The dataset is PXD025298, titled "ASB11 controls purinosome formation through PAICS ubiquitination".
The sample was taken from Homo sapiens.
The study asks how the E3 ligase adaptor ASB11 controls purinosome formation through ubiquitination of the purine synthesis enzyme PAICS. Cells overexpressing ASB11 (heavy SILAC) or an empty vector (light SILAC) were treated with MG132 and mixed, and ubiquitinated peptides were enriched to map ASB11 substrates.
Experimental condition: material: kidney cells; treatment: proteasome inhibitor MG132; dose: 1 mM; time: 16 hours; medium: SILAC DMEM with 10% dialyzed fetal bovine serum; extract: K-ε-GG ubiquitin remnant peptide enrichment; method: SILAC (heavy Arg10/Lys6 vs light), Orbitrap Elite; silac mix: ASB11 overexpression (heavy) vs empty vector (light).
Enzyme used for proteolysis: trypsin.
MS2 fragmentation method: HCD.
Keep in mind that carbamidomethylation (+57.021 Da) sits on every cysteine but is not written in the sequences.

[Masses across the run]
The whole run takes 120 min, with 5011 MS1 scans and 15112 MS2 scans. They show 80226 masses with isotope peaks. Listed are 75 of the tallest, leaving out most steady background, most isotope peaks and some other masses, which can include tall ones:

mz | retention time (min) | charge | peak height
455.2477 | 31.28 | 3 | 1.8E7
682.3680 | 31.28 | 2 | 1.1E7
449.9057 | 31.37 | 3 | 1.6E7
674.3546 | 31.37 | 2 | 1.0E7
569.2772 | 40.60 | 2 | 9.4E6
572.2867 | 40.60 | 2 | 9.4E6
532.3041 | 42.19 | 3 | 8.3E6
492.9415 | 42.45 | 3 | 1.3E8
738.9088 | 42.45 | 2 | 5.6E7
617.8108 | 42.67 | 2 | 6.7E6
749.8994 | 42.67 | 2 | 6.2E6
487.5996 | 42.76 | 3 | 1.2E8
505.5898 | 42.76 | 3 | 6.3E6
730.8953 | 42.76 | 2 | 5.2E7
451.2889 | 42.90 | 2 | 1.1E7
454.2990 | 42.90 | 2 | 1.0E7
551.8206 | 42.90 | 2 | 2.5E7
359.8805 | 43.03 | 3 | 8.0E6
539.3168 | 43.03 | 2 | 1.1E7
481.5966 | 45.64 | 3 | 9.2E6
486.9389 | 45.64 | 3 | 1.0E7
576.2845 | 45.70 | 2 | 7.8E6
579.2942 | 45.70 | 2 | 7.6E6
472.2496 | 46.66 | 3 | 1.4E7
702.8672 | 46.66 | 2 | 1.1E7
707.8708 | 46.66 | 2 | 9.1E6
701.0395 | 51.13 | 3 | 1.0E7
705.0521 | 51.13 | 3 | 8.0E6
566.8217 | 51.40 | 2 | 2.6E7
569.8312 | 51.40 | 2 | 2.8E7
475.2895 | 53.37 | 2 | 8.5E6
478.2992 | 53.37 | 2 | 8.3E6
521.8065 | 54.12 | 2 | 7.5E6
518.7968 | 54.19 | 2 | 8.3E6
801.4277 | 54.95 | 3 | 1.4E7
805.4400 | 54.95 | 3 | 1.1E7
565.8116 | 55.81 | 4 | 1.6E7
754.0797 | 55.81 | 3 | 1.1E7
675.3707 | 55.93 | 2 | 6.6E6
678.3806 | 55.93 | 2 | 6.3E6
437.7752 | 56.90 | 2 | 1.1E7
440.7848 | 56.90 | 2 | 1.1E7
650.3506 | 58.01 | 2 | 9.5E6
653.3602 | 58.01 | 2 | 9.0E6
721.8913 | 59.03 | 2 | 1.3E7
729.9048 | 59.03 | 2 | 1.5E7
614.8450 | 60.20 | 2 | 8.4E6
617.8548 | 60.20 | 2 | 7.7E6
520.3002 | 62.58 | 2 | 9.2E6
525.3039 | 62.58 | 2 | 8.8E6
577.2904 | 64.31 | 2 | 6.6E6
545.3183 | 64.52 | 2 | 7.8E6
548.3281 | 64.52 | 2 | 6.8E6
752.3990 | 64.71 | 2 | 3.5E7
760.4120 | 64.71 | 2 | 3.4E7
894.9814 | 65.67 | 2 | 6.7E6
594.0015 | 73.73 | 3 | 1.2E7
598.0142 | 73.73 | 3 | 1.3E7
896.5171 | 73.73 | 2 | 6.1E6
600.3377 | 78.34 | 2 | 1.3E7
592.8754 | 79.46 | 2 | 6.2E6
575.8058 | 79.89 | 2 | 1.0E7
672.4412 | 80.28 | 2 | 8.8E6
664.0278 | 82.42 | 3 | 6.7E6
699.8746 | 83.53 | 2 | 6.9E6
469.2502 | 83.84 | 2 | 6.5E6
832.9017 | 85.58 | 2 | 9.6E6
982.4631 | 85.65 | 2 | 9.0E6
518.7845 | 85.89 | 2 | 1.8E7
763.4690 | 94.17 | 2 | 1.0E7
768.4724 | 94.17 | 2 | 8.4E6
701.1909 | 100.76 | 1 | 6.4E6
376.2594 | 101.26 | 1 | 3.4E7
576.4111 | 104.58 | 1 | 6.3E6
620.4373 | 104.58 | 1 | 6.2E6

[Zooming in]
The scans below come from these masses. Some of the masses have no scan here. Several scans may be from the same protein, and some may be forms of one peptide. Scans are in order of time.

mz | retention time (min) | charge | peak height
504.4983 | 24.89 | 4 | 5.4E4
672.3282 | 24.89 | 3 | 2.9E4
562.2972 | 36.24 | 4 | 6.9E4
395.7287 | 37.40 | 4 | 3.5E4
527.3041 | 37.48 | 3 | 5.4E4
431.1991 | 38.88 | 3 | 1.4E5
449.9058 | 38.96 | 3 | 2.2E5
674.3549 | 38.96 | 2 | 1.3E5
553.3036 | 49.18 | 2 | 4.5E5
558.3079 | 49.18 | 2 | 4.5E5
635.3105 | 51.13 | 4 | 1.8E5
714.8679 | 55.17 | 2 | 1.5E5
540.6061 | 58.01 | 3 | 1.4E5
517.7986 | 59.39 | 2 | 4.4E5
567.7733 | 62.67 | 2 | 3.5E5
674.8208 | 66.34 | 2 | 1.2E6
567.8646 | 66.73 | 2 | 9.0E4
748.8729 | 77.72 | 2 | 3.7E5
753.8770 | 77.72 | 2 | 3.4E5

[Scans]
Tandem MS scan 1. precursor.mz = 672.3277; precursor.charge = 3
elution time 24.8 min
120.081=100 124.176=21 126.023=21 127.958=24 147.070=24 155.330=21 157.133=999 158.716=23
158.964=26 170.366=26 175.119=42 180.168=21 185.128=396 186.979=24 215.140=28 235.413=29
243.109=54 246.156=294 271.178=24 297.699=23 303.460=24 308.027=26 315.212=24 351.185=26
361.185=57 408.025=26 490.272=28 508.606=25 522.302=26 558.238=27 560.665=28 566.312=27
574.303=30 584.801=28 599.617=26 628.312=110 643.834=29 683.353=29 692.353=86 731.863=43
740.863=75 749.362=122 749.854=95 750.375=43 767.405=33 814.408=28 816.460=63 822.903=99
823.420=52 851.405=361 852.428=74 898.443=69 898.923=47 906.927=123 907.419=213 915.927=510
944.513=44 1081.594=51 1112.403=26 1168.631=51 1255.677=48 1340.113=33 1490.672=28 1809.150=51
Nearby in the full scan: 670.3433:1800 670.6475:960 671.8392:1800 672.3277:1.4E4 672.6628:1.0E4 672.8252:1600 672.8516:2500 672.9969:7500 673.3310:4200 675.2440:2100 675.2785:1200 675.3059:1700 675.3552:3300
What each peak is: y1 at 175.119, y2 at 246.156, y3 at 361.185, y5 at 574.303, y6 at 816.460, y7 at 944.513, y9^2 at 584.801, y10^2 at 628.312, y11^2 at 692.353, y12^2 at 749.362, y13^2 at 822.903, y14^2 at 851.405, y15^2 at 915.927, b2 at 185.128, y11-H2O^2 at 683.353, y12-NH3^2 at 740.863, y13-NH3^2 at 814.408, y15-H2O^2 at 906.927, y15-NH3^2 at 907.419, a2 at 157.133, int. NQ at 243.109, F immonium at 120.081, y12^2 isotope at 749.854
Proposed peptide: AIEGFNQSSHQK[+114.0429]NVDAR, 99%

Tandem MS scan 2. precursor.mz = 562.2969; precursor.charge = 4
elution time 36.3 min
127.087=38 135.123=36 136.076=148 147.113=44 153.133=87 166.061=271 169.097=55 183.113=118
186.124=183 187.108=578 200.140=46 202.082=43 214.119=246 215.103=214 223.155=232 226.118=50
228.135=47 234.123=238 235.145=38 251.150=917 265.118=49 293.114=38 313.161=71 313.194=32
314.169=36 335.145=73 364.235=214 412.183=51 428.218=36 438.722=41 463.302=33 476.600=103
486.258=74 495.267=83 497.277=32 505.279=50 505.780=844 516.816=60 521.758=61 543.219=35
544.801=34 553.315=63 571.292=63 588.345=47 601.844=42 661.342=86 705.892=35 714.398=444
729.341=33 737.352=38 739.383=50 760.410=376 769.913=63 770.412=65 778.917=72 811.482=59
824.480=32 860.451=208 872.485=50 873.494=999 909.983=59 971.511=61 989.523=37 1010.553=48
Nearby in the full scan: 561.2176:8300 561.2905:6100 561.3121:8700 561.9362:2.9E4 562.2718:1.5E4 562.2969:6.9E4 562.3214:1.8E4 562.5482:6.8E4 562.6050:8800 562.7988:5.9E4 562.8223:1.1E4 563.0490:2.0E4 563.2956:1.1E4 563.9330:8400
What each peak is: y1 at 147.113, y4 at 588.345, y6 at 824.480, y9^2 at 601.844, y11^2 at 714.398, y11^3 at 476.600, y12^2 at 778.917, y13^2 at 860.451, y14^2 at 909.983, b2 at 215.103, b3 at 314.169, b4 at 428.218, y11-NH3^2 at 705.892, y12-H2O^2 at 769.913, y12-NH3^2 at 770.412, a2 at 187.108, Y immonium at 136.076
Proposed peptide: DVVNVYEPQLQHHVAQK[+114.0429]K, 75%; else DVVNVYEPQLQHHVAQKK[+114.0429], 25%

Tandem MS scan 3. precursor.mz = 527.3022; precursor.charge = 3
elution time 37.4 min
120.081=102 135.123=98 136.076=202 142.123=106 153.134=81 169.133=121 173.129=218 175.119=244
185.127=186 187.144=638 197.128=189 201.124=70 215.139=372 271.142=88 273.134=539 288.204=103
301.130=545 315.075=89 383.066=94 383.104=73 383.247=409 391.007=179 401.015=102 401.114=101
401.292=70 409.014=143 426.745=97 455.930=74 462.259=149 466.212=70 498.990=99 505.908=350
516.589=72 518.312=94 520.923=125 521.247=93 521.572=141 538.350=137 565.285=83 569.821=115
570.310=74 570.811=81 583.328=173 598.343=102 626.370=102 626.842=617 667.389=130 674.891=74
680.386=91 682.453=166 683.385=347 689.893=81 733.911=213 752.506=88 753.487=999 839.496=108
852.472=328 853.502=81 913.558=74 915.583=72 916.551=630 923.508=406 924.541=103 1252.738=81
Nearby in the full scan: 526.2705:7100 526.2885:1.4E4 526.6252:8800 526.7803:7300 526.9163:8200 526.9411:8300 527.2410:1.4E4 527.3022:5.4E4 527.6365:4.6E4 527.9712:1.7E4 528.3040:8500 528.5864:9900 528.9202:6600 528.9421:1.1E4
What each peak is: y1 at 175.119, y2 at 288.204, y3 at 401.292, y4 at 538.350, y5 at 667.389, y7 at 852.472, y7^2 at 426.745, y8 at 923.508, y8^2 at 462.259, y9^2 at 583.328, y10^2 at 626.842, y11^2 at 683.385, y11^3 at 455.930, y12^2 at 733.911, b2 at 215.139, b2-H2O at 197.128, a2 at 187.144
Proposed peptide: LTLSK[+114.0429]AGQEHLLR, 99%

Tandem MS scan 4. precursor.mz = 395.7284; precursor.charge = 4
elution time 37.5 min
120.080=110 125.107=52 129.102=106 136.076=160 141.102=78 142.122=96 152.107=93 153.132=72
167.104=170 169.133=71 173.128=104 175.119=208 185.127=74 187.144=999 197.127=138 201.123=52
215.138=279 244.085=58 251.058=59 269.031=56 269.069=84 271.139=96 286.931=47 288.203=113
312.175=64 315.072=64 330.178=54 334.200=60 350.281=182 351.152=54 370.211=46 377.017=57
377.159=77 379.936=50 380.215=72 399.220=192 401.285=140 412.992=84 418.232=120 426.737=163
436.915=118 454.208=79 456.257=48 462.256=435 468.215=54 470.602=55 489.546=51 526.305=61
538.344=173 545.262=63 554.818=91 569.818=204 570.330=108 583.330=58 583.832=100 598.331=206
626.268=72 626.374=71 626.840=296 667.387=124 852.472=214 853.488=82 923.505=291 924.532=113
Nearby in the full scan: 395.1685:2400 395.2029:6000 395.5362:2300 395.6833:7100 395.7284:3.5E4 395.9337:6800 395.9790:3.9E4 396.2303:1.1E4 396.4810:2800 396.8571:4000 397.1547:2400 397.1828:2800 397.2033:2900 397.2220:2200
Same neutral mass as scan 3, at another charge and at about the same time. The peaks in common include that scan's y4, y5, y7, y7^2, y8, y8^2, y9^2 and y10^2.
What each peak is: y1 at 175.119, y2 at 288.203, y3 at 401.285, y4 at 538.344, y5 at 667.387, y5^2 at 334.200, y7 at 852.472, y7^2 at 426.737, y8 at 923.505, y8^2 at 462.256, y9^2 at 583.330, y10^2 at 626.840, y10^3 at 418.232, b2 at 215.138, b2-H2O at 197.127, a2 at 187.144, int. LS-CO at 173.128, int. LS at 201.123, int. SK[+114.0429] at 330.178, y7 isotope at 853.488
Proposed peptide: LTLSK[+114.0429]AGQEHLLR, 99%

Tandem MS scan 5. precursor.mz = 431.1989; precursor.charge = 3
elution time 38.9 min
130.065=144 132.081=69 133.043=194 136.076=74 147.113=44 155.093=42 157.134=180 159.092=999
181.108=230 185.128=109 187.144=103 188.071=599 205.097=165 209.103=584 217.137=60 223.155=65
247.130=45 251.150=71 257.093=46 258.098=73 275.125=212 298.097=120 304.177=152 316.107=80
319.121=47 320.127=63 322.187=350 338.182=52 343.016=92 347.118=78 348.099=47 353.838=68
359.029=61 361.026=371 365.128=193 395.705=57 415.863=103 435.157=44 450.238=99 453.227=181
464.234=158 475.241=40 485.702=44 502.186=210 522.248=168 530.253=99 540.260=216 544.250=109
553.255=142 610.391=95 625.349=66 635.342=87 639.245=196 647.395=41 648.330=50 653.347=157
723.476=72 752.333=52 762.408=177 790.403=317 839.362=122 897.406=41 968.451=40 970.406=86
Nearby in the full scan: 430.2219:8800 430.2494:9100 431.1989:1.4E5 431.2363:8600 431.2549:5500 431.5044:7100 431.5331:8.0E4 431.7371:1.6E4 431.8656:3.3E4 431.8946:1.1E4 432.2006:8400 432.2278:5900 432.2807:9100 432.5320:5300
What each peak is: y1 at 205.097, y2 at 365.128, y3 at 502.186, y4 at 639.245, y4^2 at 320.127, y5 at 752.333, y6 at 839.362, y7 at 970.406, y7^2 at 485.702, b2 at 209.103, b3 at 322.187, b4 at 453.227, b5 at 540.260, b6 at 653.347, b7 at 790.403, b7^2 at 395.705, b8^2 at 464.234, b9^2 at 544.250, y2-H2O at 347.118, b3-H2O at 304.177, b5-H2O at 522.248, a2 at 181.108, a6 at 625.349, a7 at 762.408, int. AL-CO at 157.134, int. AL at 185.128, int. LH-CO at 223.155, int. HH-CO at 247.130, int. LH at 251.150, int. HH at 275.125, int. HC at 298.097, int. SLH at 338.182, int. HHC at 435.157, int. SLHH at 475.241, C(cam) immonium at 133.043, W immonium at 159.092
Proposed peptide: HALMSLHHCW, 99%

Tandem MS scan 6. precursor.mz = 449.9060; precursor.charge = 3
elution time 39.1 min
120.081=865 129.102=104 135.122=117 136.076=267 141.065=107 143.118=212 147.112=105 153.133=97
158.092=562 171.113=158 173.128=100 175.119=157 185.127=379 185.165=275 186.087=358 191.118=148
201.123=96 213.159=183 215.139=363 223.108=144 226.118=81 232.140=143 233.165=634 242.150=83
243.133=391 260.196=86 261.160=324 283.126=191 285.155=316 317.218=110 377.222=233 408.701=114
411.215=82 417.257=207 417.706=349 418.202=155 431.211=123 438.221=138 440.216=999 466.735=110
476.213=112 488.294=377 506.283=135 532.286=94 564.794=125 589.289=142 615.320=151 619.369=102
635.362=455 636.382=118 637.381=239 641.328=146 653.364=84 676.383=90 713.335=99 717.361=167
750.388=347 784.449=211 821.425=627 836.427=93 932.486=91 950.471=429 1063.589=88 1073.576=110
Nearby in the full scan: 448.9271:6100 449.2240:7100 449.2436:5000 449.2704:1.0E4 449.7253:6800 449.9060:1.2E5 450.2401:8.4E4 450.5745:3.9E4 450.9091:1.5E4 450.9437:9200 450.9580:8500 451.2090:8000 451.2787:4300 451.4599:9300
What each peak is: y1 at 175.119, y2 at 417.257, y3 at 488.294, y4 at 635.362, y5 at 750.388, y6 at 821.425, y6^2 at 411.215, y7 at 950.471, y8^2 at 532.286, b2 at 186.087, b3 at 285.155, y7-H2O^2 at 466.735, a2 at 158.092, F immonium at 120.081
Proposed peptide: NAVLEADFAK[+114.0429]R, 99%

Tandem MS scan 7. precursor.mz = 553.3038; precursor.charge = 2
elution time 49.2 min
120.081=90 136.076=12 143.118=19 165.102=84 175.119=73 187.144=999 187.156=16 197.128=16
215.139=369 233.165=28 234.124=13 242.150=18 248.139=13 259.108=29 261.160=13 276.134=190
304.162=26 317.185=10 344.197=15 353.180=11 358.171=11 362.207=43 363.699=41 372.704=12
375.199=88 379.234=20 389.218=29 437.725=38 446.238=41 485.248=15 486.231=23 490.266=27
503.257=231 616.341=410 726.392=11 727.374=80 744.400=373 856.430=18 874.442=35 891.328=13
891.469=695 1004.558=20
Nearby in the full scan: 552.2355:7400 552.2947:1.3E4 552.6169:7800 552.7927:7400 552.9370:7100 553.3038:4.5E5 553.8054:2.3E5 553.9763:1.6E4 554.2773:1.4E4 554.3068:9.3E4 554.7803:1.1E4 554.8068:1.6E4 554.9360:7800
What each peak is: y1 at 175.119, y2 at 304.162, y3 at 375.199, y4 at 503.257, y5 at 616.341, y6 at 744.400, y6^2 at 372.704, y7 at 891.469, y7^2 at 446.238, y8 at 1004.558, b2 at 215.139, b3 at 362.207, b4 at 490.266, y3-NH3 at 358.171, y4-H2O at 485.248, y4-NH3 at 486.231, y6-H2O at 726.392, y6-NH3 at 727.374, y6-H2O^2 at 363.699, y7-NH3 at 874.442, y7-NH3^2 at 437.725, b2-H2O at 197.128, b3-H2O at 344.197, a2 at 187.144, int. LF-CO at 233.165, int. QI at 242.150, int. FQ-CO at 248.139, int. LF at 261.160, int. FQ at 276.134, int. LFQ at 389.218, F immonium at 120.081
Proposed peptide: TLFQIQAER, 99%

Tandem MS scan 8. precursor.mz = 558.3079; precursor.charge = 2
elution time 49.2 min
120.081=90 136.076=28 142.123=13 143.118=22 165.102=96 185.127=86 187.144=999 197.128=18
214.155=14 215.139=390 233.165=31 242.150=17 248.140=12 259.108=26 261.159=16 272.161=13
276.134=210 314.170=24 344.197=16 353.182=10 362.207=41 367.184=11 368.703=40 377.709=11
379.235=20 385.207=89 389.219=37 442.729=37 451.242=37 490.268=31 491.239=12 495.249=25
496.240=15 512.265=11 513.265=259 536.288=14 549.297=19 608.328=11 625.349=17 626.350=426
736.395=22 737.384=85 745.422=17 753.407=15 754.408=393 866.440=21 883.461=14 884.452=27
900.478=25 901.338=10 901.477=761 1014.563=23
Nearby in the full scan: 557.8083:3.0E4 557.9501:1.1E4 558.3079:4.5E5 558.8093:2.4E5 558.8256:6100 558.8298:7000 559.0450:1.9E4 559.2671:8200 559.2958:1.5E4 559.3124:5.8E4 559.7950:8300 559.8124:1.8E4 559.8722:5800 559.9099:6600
Against scan 7, this peptide measures about 10.01 Da heavier. Recurring here: scan 7's b2, b3 and b4. Moved by the same mass: scan 7's y1 to 185.127, y2 to 314.170, y3 to 385.207, y4 to 513.265, y5 to 626.350.
What each peak is: y1 at 185.127, y2 at 314.170, y3 at 385.207, y4 at 513.265, y5 at 626.350, y6 at 754.408, y6^2 at 377.709, y7 at 901.477, y7^2 at 451.242, y8 at 1014.563, b2 at 215.139, b3 at 362.207, b4 at 490.268, y4-H2O at 495.249, y4-NH3 at 496.240, y6-H2O at 736.395, y6-NH3 at 737.384, y6-H2O^2 at 368.703, y7-H2O at 883.461, y7-NH3 at 884.452, y7-NH3^2 at 442.729, b2-H2O at 197.128, b3-H2O at 344.197, a2 at 187.144, int. QI-CO at 214.155, int. LF-CO at 233.165, int. QI at 242.150, int. FQ-CO at 248.140, int. LF at 261.159, int. FQ at 276.134, int. LFQ at 389.219, F immonium at 120.081
Proposed peptide: TLFQIQAER[+10.0083], 99%

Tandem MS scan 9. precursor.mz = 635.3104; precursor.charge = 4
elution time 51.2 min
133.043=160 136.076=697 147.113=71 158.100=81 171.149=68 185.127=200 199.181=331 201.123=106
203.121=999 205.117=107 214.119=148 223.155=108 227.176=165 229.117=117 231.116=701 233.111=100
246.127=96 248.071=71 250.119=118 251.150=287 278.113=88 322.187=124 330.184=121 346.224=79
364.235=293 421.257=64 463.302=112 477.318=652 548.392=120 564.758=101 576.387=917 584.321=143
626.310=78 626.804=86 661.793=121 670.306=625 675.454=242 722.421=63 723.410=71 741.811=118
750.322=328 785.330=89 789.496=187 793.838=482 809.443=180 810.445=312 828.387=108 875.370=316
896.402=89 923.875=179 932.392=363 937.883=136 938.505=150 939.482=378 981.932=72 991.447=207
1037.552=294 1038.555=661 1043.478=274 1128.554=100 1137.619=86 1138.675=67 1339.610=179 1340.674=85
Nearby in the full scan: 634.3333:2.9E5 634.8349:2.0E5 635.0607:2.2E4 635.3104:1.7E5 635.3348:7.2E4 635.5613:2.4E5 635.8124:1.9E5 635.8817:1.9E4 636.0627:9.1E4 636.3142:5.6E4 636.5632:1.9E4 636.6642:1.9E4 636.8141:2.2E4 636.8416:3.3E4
What each peak is: y1 at 185.127, y2 at 322.187, y3 at 421.257, y4 at 584.321, y6 at 828.387, y7 at 991.447, y8^2 at 564.758, y10 at 1339.610, y10^2 at 670.306, y11^2 at 750.322, y12^2 at 793.838, y13^2 at 875.370, y14^2 at 932.392, y15^2 at 981.932, b2 at 251.150, b3 at 364.235, b4 at 477.318, b5 at 576.387, b6 at 675.454, b7 at 789.496, y10-NH3^2 at 661.793, y11-NH3^2 at 741.811, y12-NH3^2 at 785.330, y14-NH3^2 at 923.875, b3-H2O at 346.224, a2 at 223.155, a5 at 548.392, int. LI-CO at 199.181, int. VN at 214.119, int. LI at 227.176, int. SC at 248.071, int. NY-CO at 250.119, int. NY at 278.113, C(cam) immonium at 133.043, Y immonium at 136.076
Proposed peptide: HLILVVNYSCPNHYEDYVHR[+10.0083], 99%

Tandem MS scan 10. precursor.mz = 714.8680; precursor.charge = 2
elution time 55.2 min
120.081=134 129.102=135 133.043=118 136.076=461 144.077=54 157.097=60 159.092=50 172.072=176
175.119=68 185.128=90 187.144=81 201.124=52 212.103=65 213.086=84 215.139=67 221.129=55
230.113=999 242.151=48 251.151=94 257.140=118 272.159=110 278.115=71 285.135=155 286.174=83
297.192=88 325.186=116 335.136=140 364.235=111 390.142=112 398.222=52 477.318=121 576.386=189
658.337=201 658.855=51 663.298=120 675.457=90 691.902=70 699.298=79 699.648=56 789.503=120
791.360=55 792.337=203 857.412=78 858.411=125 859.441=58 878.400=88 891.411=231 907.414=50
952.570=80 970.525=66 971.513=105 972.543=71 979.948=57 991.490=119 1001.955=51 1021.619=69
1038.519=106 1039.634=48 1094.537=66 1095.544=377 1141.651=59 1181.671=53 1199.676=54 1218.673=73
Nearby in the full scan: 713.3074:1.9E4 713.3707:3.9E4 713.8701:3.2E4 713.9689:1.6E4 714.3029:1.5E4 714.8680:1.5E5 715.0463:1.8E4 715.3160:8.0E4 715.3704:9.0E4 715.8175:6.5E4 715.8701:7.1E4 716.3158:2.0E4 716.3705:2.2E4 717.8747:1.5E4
Relative to scan 9, this peptide measures about 1109.49 Da lighter. The peaks in common include that scan's b2, b3, b4, b5, b6 and b7. Shifted by that mass: that scan's y10 to 230.113 (y2 here).
What each peak is: y2 at 230.113, y3 at 390.142, b2 at 251.151, b3 at 364.235, b4 at 477.318, b5 at 576.386, b6 at 675.457, b7 at 789.503, b8 at 952.570, y2-H2O at 212.103, y2-NH3 at 213.086, C(cam) immonium at 133.043, Y immonium at 136.076
Proposed peptide: HLILVVNYSCPN, 99%

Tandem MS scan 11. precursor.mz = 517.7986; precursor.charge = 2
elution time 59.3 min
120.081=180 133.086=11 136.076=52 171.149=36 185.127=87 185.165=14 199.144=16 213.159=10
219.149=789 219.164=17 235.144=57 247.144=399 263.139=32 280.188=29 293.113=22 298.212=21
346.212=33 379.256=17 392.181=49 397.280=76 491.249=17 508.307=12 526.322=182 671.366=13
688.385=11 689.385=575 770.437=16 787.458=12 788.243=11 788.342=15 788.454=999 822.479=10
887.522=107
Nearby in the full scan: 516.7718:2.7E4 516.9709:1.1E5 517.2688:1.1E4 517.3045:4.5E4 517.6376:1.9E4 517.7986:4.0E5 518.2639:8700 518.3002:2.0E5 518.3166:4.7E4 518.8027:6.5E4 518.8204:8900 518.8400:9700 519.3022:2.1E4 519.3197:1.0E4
What each peak is: y1 at 185.127, y2 at 298.212, y3 at 397.280, y4 at 526.322, y5 at 689.385, y6 at 788.454, y7 at 887.522, b2 at 247.144, b3 at 346.212, y4-H2O at 508.307, y6-H2O at 770.437, a2 at 219.149, int. VV-CO at 171.149, int. VL-CO at 185.165, int. VV at 199.144, int. VL at 213.159, int. VY-CO at 235.144, int. VY at 263.139, int. YE at 293.113, int. VYE at 392.181, int. VVYE at 491.249, F immonium at 120.081, Y immonium at 136.076
Proposed peptide: FVVYEVLR[+10.0083], 99%

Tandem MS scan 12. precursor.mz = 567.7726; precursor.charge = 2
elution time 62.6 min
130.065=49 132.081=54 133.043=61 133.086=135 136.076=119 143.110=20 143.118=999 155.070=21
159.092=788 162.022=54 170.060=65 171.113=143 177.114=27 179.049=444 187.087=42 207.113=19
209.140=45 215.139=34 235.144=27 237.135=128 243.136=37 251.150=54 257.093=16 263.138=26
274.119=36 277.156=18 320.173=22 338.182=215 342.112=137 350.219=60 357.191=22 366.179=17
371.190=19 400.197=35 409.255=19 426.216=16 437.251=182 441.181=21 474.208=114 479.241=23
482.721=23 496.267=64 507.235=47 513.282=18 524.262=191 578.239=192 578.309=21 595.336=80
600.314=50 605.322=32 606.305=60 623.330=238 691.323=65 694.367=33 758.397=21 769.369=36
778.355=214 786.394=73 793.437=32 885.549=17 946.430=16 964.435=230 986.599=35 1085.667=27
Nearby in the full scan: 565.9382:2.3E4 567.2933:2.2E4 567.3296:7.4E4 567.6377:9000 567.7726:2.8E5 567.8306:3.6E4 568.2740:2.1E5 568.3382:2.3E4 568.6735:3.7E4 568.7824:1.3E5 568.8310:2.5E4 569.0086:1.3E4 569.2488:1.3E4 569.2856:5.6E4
What each peak is: y1 at 179.049, y2 at 342.112, y3 at 441.181, y4 at 578.239, y5 at 691.323, y6 at 778.355, y7 at 964.435, y7^2 at 482.721, b2 at 171.113, b3 at 357.191, b6 at 694.367, b7 at 793.437, y7-H2O at 946.430, b4-H2O at 426.216, a2 at 143.118, int. HV-CO at 209.140, int. VY-CO at 235.144, int. HV at 237.135, int. IH at 251.150, int. VY at 263.138, int. WS at 274.119, int. SIH-H2O at 320.173, int. SIH at 338.182, int. IHV at 350.219, int. HVY at 400.197, int. SIHV at 437.251, int. IHVY at 513.282, int. WSIH at 524.262, C(cam) immonium at 133.043, Y immonium at 136.076, W immonium at 159.092
Proposed peptide: GIWSIHVYC, 99%

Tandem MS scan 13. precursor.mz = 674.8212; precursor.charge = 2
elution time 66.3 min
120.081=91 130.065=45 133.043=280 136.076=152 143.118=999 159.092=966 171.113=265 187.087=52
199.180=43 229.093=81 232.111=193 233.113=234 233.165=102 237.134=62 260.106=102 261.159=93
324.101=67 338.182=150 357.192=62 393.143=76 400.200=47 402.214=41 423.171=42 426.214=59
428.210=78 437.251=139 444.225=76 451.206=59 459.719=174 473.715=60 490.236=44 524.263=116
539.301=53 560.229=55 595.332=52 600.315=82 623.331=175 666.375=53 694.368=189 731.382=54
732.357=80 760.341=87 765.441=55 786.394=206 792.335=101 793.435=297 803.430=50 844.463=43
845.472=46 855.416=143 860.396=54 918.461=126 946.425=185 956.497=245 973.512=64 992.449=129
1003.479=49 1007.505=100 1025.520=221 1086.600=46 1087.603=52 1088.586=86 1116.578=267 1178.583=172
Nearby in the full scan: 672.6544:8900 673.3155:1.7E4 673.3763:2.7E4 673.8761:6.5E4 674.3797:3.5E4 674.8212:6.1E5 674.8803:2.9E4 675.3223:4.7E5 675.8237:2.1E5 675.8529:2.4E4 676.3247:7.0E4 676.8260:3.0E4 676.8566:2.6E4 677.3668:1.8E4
Compared with scan 12, the neutral mass is about 214.10 Da heavier. Shared peaks include scan 12's b2, b3, b6 and b7. Moved by the same mass: that scan's y1 to 393.143 (y3 here), y4 to 792.335 (y6 here), y6 to 992.449 (y8 here).
What each peak is: y2 at 233.113, y3 at 393.143, y6 at 792.335, y8 at 992.449, b2 at 171.113, b3 at 357.192, b4 at 444.225, b6 at 694.368, b7 at 793.435, b8 at 956.497, b4-H2O at 426.214, b5-H2O at 539.301, a2 at 143.118, a6 at 666.375, a7 at 765.441, int. CV-CO at 232.111, int. HV at 237.134, int. CV at 260.106, int. YC at 324.101, int. SIH at 338.182, int. HVY at 400.200, int. VYC at 423.171, int. SIHV at 437.251, int. WSIH at 524.263, int. HVYC at 560.229, C(cam) immonium at 133.043, Y immonium at 136.076, W immonium at 159.092
Proposed peptide: GIWSIHVYCVD, 99%

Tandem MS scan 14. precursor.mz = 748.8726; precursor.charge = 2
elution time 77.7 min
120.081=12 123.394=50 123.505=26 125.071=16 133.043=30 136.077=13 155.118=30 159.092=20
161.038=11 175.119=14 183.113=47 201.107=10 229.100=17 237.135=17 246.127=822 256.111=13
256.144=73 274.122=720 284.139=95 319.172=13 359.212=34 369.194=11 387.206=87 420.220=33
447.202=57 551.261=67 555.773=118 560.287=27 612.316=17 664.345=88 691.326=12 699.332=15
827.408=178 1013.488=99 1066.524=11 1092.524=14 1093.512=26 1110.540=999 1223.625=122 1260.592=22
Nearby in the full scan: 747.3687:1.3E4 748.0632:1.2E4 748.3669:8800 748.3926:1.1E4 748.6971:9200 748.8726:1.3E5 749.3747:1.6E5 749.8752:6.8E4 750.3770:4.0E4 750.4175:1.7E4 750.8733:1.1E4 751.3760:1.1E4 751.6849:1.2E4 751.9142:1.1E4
What each peak is: y1 at 175.119, y3 at 319.172, y4 at 420.220, y5 at 551.261, y6 at 664.345, y7 at 827.408, y8 at 1013.488, y9 at 1110.540, y9^2 at 555.773, y10 at 1223.625, y10^2 at 612.316, b2 at 274.122, b3 at 387.206, y9-H2O at 1092.524, y9-NH3 at 1093.512, b2-H2O at 256.111, b3-H2O at 369.194, a1 at 133.043, a2 at 246.127, a3 at 359.212, int. PW-CO at 256.144, int. PW at 284.139, int. PWY at 447.202, int. IPWY at 560.287, int. PWYIM at 691.326, Y immonium at 136.077, W immonium at 159.092
Proposed peptide: CIIPWYIMTSGR, 99%

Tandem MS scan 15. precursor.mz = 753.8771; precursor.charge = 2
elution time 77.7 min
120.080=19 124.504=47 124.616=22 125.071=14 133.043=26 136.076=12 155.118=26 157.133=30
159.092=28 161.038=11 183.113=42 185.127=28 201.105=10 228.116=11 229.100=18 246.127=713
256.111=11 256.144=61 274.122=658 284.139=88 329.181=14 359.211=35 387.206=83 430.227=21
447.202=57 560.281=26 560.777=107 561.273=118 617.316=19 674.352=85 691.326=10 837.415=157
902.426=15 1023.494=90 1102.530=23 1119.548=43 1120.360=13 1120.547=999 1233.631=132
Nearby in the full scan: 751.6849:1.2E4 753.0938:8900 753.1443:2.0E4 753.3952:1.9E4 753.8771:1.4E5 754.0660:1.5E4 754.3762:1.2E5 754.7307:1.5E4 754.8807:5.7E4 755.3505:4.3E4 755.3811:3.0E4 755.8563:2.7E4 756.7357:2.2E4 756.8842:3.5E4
Against scan 14, the neutral mass is about 10.01 Da heavier. The peaks in common include scan 14's b2 and b3. Moved by the same mass: that scan's y1 to 185.127, y3 to 329.181, y4 to 430.227, y5 to 561.273, y6 to 674.352.
What each peak is: y1 at 185.127, y3 at 329.181, y4 at 430.227, y5 at 561.273, y6 at 674.352, y7 at 837.415, y8 at 1023.494, y9 at 1120.547, y9^2 at 560.777, y10 at 1233.631, y10^2 at 617.316, b2 at 274.122, b3 at 387.206, y9-H2O at 1102.530, b2-H2O at 256.111, a1 at 133.043, a2 at 246.127, a3 at 359.211, int. PW-CO at 256.144, int. PW at 284.139, int. PWY at 447.202, int. IPWY at 560.281, int. PWYIM at 691.326, Y immonium at 136.076, W immonium at 159.092
Proposed peptide: CIIPWYIMTSGR[+10.0083], 99%

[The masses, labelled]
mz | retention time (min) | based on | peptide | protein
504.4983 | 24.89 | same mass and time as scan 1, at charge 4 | AIEGFNQSSHQK[+114.0429]NVDAR | UAP1
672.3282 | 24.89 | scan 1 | AIEGFNQSSHQK[+114.0429]NVDAR | UAP1
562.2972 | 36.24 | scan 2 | DVVNVYEPQLQHHVAQK[+114.0429]K (site uncertain) | UAP1
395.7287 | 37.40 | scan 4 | LTLSK[+114.0429]AGQEHLLR | UAP1
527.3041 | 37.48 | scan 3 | LTLSK[+114.0429]AGQEHLLR | UAP1
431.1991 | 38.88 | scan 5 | HALMSLHHCW | UAP1
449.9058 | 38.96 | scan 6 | NAVLEADFAK[+114.0429]R | PSMB7
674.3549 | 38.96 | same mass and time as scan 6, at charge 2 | NAVLEADFAK[+114.0429]R | PSMB7
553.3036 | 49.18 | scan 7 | TLFQIQAER | UAP1
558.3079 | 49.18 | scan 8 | TLFQIQAER[+10.0083] | UAP1
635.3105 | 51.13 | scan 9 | HLILVVNYSCPNHYEDYVHR[+10.0083] | DDX46
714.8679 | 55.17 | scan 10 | HLILVVNYSCPN | DDX46
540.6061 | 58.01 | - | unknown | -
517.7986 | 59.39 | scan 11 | FVVYEVLR[+10.0083] | UAP1
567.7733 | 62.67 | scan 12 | GIWSIHVYC | UAP1
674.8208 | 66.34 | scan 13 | GIWSIHVYCVD | UAP1
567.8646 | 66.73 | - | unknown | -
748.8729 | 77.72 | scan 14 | CIIPWYIMTSGR | UAP1
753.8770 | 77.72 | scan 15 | CIIPWYIMTSGR[+10.0083] | UAP1

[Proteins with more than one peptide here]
- Scans 1, 2, 3, 4, 5, 7, 8, 11, 12, 13, 14 and 15: 9 peptides of UDP-N-acetylhexosamine pyrophosphorylase (UAP1, Q16222). These scans cover residues 8-20, 52-68, 134-142, 158-169, 243-253, 340-357, 392-399 and 423-432 of its 522 residues.
- Scans 9 and 10: 2 peptides of Probable ATP-dependent RNA helicase DDX46 (DDX46, Q7L014). These scans cover residues 687-706 of its 1031 residues.